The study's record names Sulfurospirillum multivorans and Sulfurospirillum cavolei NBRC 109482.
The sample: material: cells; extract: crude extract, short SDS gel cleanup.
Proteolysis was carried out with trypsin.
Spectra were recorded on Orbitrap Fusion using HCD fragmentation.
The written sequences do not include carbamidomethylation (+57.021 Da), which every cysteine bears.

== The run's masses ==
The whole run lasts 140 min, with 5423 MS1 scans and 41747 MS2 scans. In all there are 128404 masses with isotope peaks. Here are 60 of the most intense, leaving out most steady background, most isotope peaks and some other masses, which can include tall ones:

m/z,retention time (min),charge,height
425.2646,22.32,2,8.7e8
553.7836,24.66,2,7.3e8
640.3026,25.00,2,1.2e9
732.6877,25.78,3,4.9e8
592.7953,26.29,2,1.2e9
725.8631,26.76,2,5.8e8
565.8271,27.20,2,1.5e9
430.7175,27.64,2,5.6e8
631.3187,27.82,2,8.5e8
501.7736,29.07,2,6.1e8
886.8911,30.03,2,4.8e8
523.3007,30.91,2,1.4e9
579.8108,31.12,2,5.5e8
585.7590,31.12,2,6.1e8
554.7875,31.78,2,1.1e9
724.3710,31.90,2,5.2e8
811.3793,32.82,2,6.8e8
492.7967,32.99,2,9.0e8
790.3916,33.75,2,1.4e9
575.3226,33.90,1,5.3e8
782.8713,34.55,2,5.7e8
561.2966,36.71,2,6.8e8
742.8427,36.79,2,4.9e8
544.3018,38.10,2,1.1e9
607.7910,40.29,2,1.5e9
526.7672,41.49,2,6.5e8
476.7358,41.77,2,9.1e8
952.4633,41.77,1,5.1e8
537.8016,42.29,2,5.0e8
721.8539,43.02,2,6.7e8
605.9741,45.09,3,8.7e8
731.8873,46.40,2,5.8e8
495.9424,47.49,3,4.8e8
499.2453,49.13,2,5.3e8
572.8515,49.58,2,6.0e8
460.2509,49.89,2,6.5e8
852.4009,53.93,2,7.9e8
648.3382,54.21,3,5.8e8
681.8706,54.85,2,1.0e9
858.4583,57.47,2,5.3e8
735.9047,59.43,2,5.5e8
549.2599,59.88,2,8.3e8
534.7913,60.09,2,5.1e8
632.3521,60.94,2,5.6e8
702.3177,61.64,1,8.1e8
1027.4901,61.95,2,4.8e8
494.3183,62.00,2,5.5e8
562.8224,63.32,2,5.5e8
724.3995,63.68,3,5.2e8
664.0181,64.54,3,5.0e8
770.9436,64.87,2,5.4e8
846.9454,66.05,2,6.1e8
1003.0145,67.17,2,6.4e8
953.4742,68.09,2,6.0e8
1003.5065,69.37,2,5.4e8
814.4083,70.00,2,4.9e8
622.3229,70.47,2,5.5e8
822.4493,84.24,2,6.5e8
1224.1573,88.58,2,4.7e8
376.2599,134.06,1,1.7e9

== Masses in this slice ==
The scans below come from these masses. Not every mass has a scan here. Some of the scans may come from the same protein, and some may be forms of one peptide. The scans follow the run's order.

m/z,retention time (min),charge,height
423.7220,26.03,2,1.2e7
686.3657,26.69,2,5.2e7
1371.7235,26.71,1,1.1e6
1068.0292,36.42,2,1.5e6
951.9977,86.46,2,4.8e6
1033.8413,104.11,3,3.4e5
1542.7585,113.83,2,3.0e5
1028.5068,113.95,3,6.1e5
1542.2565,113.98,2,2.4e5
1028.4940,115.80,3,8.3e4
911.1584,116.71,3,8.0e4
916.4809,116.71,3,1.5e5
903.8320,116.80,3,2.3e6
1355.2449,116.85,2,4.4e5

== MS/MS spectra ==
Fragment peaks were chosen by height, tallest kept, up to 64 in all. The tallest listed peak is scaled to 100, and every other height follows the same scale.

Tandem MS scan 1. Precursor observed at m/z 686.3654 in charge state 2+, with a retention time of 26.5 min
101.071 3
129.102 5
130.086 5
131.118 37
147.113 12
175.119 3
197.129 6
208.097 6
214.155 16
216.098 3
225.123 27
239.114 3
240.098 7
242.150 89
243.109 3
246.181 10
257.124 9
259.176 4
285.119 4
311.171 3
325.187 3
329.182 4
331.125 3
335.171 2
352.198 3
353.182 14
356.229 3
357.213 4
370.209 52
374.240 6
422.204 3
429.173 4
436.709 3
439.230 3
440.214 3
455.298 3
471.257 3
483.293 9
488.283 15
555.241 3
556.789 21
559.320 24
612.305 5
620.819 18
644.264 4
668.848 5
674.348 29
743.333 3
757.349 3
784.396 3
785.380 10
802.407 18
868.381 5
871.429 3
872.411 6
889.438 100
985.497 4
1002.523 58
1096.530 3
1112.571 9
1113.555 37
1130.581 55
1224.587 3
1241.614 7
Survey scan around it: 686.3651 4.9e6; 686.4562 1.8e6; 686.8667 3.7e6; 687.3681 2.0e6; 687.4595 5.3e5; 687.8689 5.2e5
Candidates:
- LQQLSQDANQVK	0.99
Source protein: Methyl-accepting chemotaxis protein (SMUL_1608, A0AA86ANW8)
Peak annotations: 101.071: imm Q, 129.102: y1-H2O, 130.086: y1-NH3, 147.113: y1, 214.155: a2, 216.098: internal SQ, 225.123: b2-NH3, 242.150: b2, 243.109: internal NQ, 246.181: y2, 257.124: internal QQ, 311.171: internal QLS-H2O, 329.182: internal QLS, 331.125: internal SQD, 352.198: b3-H2O, 353.182: b3-NH3, 356.229: y3-H2O, 357.213: y3-NH3, 370.209: b3, 374.240: y3, 429.173: internal QDAN, 436.709: y8-NH3^2+, 455.298: a4, 471.257: y4-NH3, 483.293: b4, 488.283: y4, 556.789: y10-H2O^2+, 559.320: y5, 620.819: y11-H2O^2+, 674.348: y6, 784.396: y7-H2O, 785.380: y7-NH3, 802.407: y7, 871.429: y8-H2O, 872.411: y8-NH3, 889.438: y8, 985.497: y9-NH3, 1002.523: y9, 1112.571: y10-H2O, 1113.555: y10-NH3, 1130.581: y10, 1241.614: y11-NH3

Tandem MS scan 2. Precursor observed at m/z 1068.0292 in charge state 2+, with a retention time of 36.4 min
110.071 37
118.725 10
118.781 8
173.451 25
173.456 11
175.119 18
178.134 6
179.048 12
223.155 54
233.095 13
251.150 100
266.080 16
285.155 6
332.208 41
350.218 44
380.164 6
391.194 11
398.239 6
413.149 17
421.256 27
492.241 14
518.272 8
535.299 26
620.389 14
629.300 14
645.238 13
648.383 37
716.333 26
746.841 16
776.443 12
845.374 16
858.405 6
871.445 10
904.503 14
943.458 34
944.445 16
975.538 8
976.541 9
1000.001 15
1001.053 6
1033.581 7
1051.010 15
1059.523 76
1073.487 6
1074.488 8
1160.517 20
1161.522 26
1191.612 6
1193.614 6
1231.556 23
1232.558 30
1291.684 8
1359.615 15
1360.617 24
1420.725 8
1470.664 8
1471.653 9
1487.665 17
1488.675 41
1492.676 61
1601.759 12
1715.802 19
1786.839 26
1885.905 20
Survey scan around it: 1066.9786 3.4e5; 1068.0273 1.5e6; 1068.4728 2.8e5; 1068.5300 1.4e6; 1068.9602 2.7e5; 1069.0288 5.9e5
Candidates:
- HLVANIQQASEVESHTSER	0.99
Source protein: Methyl-accepting chemotaxis protein (SMUL_1608, A0AA86ANW8)
Peak annotations: 110.071: imm H, 175.119: y1, 223.155: a2, 251.150: b2, 285.155: internal VAN, 332.208: b3-H2O, 350.218: b3, 391.194: y3, 398.239: internal LVAN, 421.256: b4, 492.241: y4, 518.272: b5-NH3, 535.299: b5, 620.389: a6, 629.300: y5, 648.383: b6, 716.333: y6, 776.443: b7, 845.374: y7, 904.503: b8, 944.445: y8, 975.538: b9, 976.541: b9 13C, 1059.523: precursor-NH3^2+, 1073.487: y9, 1160.517: y10, 1161.522: y10 13C, 1191.612: b11, 1231.556: y11, 1232.558: y11 13C, 1359.615: y12, 1360.617: y12 13C, 1487.665: y13

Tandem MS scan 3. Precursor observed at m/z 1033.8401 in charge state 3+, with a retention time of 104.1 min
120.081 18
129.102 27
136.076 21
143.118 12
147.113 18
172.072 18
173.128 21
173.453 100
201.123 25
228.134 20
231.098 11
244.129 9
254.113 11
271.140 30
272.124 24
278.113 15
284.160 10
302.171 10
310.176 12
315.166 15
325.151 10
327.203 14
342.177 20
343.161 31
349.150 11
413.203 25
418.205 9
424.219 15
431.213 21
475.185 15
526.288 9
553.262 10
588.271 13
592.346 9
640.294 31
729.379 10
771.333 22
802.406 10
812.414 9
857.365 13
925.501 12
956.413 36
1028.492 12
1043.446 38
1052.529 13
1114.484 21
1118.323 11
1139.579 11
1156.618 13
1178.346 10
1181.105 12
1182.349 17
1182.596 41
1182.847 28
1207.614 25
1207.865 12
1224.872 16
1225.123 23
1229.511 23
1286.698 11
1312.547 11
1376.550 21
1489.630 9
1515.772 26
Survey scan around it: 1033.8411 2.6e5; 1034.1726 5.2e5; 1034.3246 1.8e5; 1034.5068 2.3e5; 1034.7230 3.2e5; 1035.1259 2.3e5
Candidates:
- SLTEINATINVIVQNIM[+15.9949]DASGQMSENYK	0.99
Source protein: Methyl-accepting chemotaxis protein (SMUL_1608, A0AA86ANW8)
Peak annotations: 129.102: y1-H2O, 136.076: imm Y, 147.113: y1, 173.128: a2, 201.123: b2, 284.160: b3-H2O, 302.171: b3, 310.176: y2, 327.203: internal INV, 342.177: internal VQN, 413.203: b4-H2O, 424.219: y3, 431.213: b4, 526.288: b5-H2O, 553.262: y4, 640.294: y5, 729.379: b7, 771.333: y6, 812.414: b8-H2O, 857.365: y15-H2O^2+, 925.501: b9-H2O, 956.413: y8, 1043.446: y9, 1114.484: y10, 1156.618: b11, 1229.511: y11, 1312.547: y12-CH4SO, 1376.550: y12, 1489.630: y13

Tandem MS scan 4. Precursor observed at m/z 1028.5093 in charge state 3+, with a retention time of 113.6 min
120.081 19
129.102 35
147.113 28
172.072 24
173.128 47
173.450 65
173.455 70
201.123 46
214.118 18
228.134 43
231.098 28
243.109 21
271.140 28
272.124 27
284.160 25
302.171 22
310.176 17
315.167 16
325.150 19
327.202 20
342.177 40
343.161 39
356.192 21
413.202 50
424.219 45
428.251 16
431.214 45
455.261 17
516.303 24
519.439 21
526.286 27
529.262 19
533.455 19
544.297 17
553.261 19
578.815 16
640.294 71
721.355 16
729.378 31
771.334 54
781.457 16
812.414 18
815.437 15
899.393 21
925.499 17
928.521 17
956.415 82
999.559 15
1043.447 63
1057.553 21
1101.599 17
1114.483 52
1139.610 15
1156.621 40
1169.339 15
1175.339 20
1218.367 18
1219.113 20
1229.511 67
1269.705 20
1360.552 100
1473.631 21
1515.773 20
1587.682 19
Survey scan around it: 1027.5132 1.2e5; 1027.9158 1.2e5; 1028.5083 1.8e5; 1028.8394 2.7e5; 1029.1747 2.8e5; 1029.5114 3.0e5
Relative to scan 3, this peptide measures about 15.99 Da lighter. Recurring here: that scan's y3, y4, y5, y6, y8, y9, y10 and y11. Moved by the same mass: scan 3's y12 to 1360.552, y13 to 1473.631.
Candidates:
- SLTEINATINVIVQNIMDASGQMSENYK	0.99
Source protein: Methyl-accepting chemotaxis protein (SMUL_1608, A0AA86ANW8)
Peak annotations: 129.102: y1-H2O, 147.113: y1, 173.128: a2, 201.123: b2, 214.118: internal NV, 228.134: internal IN, 231.098: internal TE, 243.109: internal QN, 284.160: b3-H2O, 302.171: b3, 310.176: y2, 327.202: internal INV, 342.177: internal VQN, 356.192: internal QNI, 413.202: b4-H2O, 424.219: y3, 428.251: internal TINV, 431.214: b4, 455.261: internal IVQN, 516.303: a5, 526.286: b5-H2O, 544.297: b5, 553.261: y4, 640.294: y5, 729.378: b7, 771.334: y6, 812.414: b8-H2O, 899.393: y7, 925.499: b9-H2O, 956.415: y8, 1043.447: y9, 1057.553: b10, 1114.483: y10, 1156.621: b11, 1229.511: y11, 1269.705: b12, 1360.552: y12, 1473.631: y13, 1587.682: y14

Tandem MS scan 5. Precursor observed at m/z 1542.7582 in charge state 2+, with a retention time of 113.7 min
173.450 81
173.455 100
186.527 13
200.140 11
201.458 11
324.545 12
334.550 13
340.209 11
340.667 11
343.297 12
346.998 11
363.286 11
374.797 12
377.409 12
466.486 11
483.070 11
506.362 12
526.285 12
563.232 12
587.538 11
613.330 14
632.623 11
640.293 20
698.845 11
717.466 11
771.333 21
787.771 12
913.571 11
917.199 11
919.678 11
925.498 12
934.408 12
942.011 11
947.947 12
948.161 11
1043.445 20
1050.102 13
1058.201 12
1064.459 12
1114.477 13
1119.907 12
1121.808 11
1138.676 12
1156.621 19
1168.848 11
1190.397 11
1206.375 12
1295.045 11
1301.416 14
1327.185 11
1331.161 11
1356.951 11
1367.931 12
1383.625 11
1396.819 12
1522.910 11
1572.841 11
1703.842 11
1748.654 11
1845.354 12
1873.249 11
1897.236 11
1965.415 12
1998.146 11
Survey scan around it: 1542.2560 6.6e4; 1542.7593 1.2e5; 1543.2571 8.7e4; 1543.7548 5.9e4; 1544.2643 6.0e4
Candidates:
- SLTEINATINVIVQNIMDASGQMSENYK isolated at M+1	0.60
Source protein: Methyl-accepting chemotaxis protein (SMUL_1608, A0AA86ANW8), if the peptide is right
Peak annotations: 526.285: b5-H2O, 640.293: y5, 771.333: y6, 925.498: b9-H2O, 1043.445: y9, 1114.477: y10, 1156.621: b11

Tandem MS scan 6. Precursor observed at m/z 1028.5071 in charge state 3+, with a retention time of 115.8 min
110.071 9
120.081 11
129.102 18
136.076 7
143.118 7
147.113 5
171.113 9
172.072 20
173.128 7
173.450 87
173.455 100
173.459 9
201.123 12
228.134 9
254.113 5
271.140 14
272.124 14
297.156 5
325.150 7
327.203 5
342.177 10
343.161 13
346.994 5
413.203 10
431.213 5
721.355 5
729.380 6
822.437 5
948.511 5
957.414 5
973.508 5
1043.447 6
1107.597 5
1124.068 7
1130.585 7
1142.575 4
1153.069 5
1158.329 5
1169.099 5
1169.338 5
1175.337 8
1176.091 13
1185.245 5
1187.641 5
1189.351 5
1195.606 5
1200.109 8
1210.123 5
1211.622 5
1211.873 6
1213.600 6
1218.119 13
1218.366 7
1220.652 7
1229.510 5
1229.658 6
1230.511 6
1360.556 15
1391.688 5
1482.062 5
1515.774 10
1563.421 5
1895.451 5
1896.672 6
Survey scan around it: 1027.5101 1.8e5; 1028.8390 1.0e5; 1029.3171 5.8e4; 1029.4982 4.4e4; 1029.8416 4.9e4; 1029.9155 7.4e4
The same precursor as scan 4, but 2 min later. Shared peaks include scan 4's b2, b4, b7, y1, y9, y11 and y12.
Candidates:
- SLTEINATINVIVQNIMDASGQMSENYK	0.90
Source protein: Methyl-accepting chemotaxis protein (SMUL_1608, A0AA86ANW8)
Peak annotations: 129.102: y1-H2O, 136.076: imm Y, 147.113: y1, 173.128: a2, 201.123: b2, 413.203: b4-H2O, 431.213: b4, 729.380: b7, 1043.447: y9, 1213.600: y22^2+, 1229.510: y11, 1230.511: y11 13C, 1360.556: y12, 1391.688: y25^2+

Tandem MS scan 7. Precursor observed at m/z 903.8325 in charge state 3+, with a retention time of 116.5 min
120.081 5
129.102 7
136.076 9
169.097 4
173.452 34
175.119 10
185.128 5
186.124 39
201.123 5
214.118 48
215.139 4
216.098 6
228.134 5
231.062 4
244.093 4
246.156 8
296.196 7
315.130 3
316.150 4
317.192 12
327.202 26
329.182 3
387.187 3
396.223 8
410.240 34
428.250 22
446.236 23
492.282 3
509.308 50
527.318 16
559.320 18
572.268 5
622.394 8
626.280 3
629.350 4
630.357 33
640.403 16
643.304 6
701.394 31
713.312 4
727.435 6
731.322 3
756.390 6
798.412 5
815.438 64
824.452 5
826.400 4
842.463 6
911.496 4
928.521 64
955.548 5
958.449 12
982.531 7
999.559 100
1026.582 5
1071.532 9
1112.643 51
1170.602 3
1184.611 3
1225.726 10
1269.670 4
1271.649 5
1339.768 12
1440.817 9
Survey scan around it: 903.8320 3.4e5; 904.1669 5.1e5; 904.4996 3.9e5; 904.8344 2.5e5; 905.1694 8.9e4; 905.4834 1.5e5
Candidates:
- NVLTVISDIADQTNLLALNAAIEAAR	0.99
Source protein: Methyl-accepting chemotaxis protein (SMUL_1608, A0AA86ANW8)
Peak annotations: 175.119: y1, 185.128: internal IA, 186.124: a2, 201.123: internal TV, 214.118: b2, 215.139: internal LT, 216.098: internal TN, 228.134: internal NL, 244.093: internal DQ, 246.156: y2, 315.130: internal ADQ, 316.150: internal ISD, 317.192: y3, 327.202: b3, 329.182: internal TNL, 387.187: internal SDIA, 410.240: b4-H2O, 428.250: b4, 446.236: y4, 509.308: b5-H2O, 527.318: b5, 559.320: y5, 622.394: b6-H2O, 630.357: y6, 640.403: b6, 701.394: y7, 727.435: b7, 798.412: y8-NH3, 815.438: y8, 824.452: b8-H2O, 842.463: b8, 911.496: y9-NH3, 928.521: y9, 955.548: b9, 982.531: y10-NH3, 999.559: y10, 1026.582: b10, 1112.643: y11, 1225.726: y12, 1269.670: b12, 1339.768: y13, 1440.817: y14

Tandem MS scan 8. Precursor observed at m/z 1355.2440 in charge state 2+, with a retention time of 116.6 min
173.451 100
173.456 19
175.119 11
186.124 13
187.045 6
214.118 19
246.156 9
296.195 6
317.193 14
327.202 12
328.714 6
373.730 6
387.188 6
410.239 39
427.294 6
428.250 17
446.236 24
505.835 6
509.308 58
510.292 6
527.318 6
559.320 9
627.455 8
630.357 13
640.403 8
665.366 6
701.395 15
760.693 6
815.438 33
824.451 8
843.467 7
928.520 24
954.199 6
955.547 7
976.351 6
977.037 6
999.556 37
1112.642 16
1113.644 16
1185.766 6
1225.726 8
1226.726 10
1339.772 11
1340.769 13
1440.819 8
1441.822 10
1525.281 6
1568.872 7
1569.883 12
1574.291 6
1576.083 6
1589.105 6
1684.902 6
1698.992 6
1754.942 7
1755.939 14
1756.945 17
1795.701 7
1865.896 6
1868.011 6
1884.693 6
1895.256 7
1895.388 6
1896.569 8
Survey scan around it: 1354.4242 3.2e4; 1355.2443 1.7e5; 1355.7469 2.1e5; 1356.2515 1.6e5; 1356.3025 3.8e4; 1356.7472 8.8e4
The same neutral mass as scan 7, at another charge and at about the same time. Shared peaks include that scan's y7, y8, y9, y10, y11, y12, y13 and y14.
Candidates:
- NVLTVISDIADQTNLLALNAAIEAAR	0.99
Source protein: Methyl-accepting chemotaxis protein (SMUL_1608, A0AA86ANW8)
Peak annotations: 175.119: y1, 186.124: a2, 214.118: b2, 246.156: y2, 317.193: y3, 327.202: b3, 387.188: internal SDIA, 410.239: b4-H2O, 427.294: internal LTVI, 428.250: b4, 446.236: y4, 509.308: b5-H2O, 510.292: b5-NH3, 527.318: b5, 559.320: y5, 630.357: y6, 640.403: b6, 701.395: y7, 815.438: y8, 824.451: b8-H2O, 928.520: y9, 955.547: b9, 999.556: y10, 1112.642: y11, 1113.644: y11 13C, 1225.726: y12, 1226.726: y12 13C, 1339.772: y13, 1340.769: y13 13C, 1440.819: y14, 1441.822: y14 13C, 1568.872: y15, 1569.883: y15 13C, 1754.942: y17, 1868.011: y18

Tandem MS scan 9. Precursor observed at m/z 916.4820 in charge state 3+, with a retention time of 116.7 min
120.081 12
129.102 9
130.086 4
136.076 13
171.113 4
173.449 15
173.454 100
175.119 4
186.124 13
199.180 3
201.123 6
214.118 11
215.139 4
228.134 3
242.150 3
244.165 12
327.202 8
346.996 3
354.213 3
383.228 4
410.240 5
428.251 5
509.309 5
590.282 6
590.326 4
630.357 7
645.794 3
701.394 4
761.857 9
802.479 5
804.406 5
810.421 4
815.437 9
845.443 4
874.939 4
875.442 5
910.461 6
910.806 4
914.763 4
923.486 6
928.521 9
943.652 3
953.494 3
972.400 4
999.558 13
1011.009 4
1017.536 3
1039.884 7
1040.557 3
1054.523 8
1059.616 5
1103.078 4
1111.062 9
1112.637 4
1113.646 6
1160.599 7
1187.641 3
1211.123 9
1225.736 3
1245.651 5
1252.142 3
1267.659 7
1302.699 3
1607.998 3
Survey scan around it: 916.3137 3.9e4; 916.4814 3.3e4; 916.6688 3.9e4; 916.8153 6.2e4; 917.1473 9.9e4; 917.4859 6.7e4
Relative to scan 7, the neutral mass is about 37.95 Da heavier. Shared peaks include that scan's y1, y6, y7, y8, y9, y10, y11 and y12.
Candidates:
- NVLTVISDIADQTNLLALNAAIEAAR + a calcium ion in place of two protons (+37.947 Da) (site open)	0.90
Source protein: Methyl-accepting chemotaxis protein (SMUL_1608, A0AA86ANW8)
Peak annotations: 175.119: y1, 186.124: a2, 214.118: b2, 327.202: b3, 410.240: b4-H2O, 428.251: b4, 509.309: b5-H2O, 630.357: y6, 701.394: y7, 815.437: y8, 845.443: y24^3+, 910.806: precursor-NH3^3+, 928.521: y9, 953.494: y18^2+, 999.558: y10, 1011.009: y19^2+, 1054.523: y20^2+, 1111.062: y21^2+, 1112.637: y11, 1160.599: y22^2+, 1211.123: y23^2+, 1225.736: y12, 1267.659: y24^2+

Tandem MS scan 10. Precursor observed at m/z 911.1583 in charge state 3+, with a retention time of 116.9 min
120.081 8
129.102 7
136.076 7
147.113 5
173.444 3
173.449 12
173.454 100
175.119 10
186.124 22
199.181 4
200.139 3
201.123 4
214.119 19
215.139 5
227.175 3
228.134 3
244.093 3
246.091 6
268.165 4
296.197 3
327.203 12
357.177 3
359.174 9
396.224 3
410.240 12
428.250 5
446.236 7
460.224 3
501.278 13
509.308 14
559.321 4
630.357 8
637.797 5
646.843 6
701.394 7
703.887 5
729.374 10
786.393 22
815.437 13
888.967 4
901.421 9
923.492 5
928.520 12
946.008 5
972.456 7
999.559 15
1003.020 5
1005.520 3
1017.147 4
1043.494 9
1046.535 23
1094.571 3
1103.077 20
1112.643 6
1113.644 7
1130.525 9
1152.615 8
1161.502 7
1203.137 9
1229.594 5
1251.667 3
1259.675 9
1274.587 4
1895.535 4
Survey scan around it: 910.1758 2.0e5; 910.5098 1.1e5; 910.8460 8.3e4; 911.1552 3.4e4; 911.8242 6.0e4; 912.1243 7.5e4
Compared with scan 7, this peptide measures about 21.98 Da heavier. Recurring here: scan 7's y4, y5, y6, y7, y8, y9, y10 and y11.
Candidates:
- NVLTVISDIADQTNLLALNAAIEAAR, carrying a sodium ion in place of a proton (+21.982 Da) at an undetermined site	0.90
Source protein: Methyl-accepting chemotaxis protein (SMUL_1608, A0AA86ANW8)
Peak annotations: 175.119: y1, 186.124: a2, 199.181: internal LL-CO, 200.139: internal NL-CO, 201.123: internal TV, 214.119: b2, 215.139: internal LT, 227.175: internal LL, 228.134: internal NL, 327.203: b3, 410.240: b4-H2O, 428.250: b4, 446.236: y4, 509.308: b5-H2O, 559.321: y5, 630.357: y6, 701.394: y7, 815.437: y8, 888.967: y17^2+, 928.520: y9, 999.559: y10, 1003.020: y19^2+, 1046.535: y20^2+, 1094.571: y21-NH3^2+, 1103.077: y21^2+, 1112.643: y11, 1113.644: y11 13C, 1152.615: y22^2+, 1203.137: y23^2+, 1259.675: y24^2+

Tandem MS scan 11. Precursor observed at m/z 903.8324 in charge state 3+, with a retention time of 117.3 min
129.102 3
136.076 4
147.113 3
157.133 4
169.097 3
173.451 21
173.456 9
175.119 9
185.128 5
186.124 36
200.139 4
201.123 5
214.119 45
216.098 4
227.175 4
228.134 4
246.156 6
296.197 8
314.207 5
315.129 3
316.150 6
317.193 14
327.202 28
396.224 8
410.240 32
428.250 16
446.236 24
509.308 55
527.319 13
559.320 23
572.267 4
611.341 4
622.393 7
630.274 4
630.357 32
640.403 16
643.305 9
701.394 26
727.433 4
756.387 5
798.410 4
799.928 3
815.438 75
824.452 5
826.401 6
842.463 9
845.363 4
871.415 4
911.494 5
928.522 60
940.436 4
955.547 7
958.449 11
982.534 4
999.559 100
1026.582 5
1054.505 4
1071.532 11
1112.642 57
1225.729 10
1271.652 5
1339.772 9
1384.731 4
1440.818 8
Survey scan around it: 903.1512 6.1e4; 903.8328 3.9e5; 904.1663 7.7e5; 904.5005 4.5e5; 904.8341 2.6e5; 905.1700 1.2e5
Same precursor as scan 7. Shared peaks include that scan's y7, y8, y9, y10, y11, y12, y13 and y14.
Candidates:
- NVLTVISDIADQTNLLALNAAIEAAR	0.99
Source protein: Methyl-accepting chemotaxis protein (SMUL_1608, A0AA86ANW8)
Peak annotations: 157.133: internal IA-CO, 175.119: y1, 185.128: internal IA, 186.124: a2, 200.139: internal NL-CO, 201.123: internal TV, 214.119: b2, 216.098: internal TN, 227.175: internal LL, 228.134: internal NL, 246.156: y2, 296.197: internal VLT-H2O, 314.207: internal VLT, 315.129: internal ADQ, 316.150: internal ISD, 317.193: y3, 327.202: b3, 410.240: b4-H2O, 428.250: b4, 446.236: y4, 509.308: b5-H2O, 527.319: b5, 559.320: y5, 622.393: b6-H2O, 630.357: y6, 640.403: b6, 701.394: y7, 727.433: b7, 798.410: y8-NH3, 815.438: y8, 824.452: b8-H2O, 842.463: b8, 911.494: y9-NH3, 928.522: y9, 955.547: b9, 982.534: y10-NH3, 999.559: y10, 1026.582: b10, 1112.642: y11, 1225.729: y12, 1339.772: y13, 1440.818: y14

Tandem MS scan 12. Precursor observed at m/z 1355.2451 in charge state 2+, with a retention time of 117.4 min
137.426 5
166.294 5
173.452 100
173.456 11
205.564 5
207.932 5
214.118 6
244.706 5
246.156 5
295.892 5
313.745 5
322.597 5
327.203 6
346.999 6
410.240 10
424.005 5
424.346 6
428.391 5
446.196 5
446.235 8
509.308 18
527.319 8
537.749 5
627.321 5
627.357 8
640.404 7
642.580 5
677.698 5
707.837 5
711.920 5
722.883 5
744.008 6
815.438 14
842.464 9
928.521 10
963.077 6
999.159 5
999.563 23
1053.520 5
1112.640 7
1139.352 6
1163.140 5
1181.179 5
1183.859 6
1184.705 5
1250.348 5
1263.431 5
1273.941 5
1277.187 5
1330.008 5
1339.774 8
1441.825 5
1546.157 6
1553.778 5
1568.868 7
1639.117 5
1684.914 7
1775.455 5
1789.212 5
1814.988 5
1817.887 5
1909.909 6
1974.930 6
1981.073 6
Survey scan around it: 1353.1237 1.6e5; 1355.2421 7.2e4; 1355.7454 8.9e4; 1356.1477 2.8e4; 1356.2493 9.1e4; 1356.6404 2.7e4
The same neutral mass as scan 7, at another charge. Recurring here: that scan's b8, y2, y4, y8, y9, y10, y11 and y13.
Candidates:
- NVLTVISDIADQTNLLALNAAIEAAR	0.99
Source protein: Methyl-accepting chemotaxis protein (SMUL_1608, A0AA86ANW8)
Peak annotations: 214.118: b2, 246.156: y2, 327.203: b3, 410.240: b4-H2O, 446.235: y4, 509.308: b5-H2O, 527.319: b5, 640.404: b6, 815.438: y8, 842.464: b8, 928.521: y9, 999.563: y10, 1112.640: y11, 1339.774: y13, 1568.868: y15

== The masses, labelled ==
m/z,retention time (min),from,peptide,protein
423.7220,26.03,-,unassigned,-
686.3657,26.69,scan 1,LQQLSQDANQVK,Methyl-accepting chemotaxis protein (A0AA86ANW8)
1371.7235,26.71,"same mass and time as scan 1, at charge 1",LQQLSQDANQVK,Methyl-accepting chemotaxis protein (A0AA86ANW8)
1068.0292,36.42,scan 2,HLVANIQQASEVESHTSER,Methyl-accepting chemotaxis protein (A0AA86ANW8)
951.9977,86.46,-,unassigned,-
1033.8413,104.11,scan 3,SLTEINATINVIVQNIM[+15.9949]DASGQMSENYK,Methyl-accepting chemotaxis protein (A0AA86ANW8)
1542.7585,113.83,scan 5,SLTEINATINVIVQNIMDASGQMSENYK isolated at M+1 (uncertain),"Methyl-accepting chemotaxis protein (A0AA86ANW8), if the peptide is right"
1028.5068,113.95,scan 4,SLTEINATINVIVQNIMDASGQMSENYK,Methyl-accepting chemotaxis protein (A0AA86ANW8)
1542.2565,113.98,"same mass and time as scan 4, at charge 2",SLTEINATINVIVQNIMDASGQMSENYK,Methyl-accepting chemotaxis protein (A0AA86ANW8)
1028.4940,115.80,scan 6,SLTEINATINVIVQNIMDASGQMSENYK,Methyl-accepting chemotaxis protein (A0AA86ANW8)
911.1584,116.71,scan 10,NVLTVISDIADQTNLLALNAAIEAAR with a sodium ion in place of a proton (+21.982 Da) (unlocalised),Methyl-accepting chemotaxis protein (A0AA86ANW8)
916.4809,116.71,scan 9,"NVLTVISDIADQTNLLALNAAIEAAR and a calcium ion in place of two protons (+37.947 Da), position not fixed by the fragments",Methyl-accepting chemotaxis protein (A0AA86ANW8)
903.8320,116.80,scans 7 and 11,NVLTVISDIADQTNLLALNAAIEAAR,Methyl-accepting chemotaxis protein (A0AA86ANW8)
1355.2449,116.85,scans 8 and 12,NVLTVISDIADQTNLLALNAAIEAAR,Methyl-accepting chemotaxis protein (A0AA86ANW8)

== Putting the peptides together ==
- Scans 1, 2, 3, 4, 6, 7, 8, 9, 10, 11 and 12: 4 peptides of Methyl-accepting chemotaxis protein (SMUL_1608, A0AA86ANW8). These scans cover residues 194-250 and 275-302 of its 393 residues. Scan 5 may belong here too.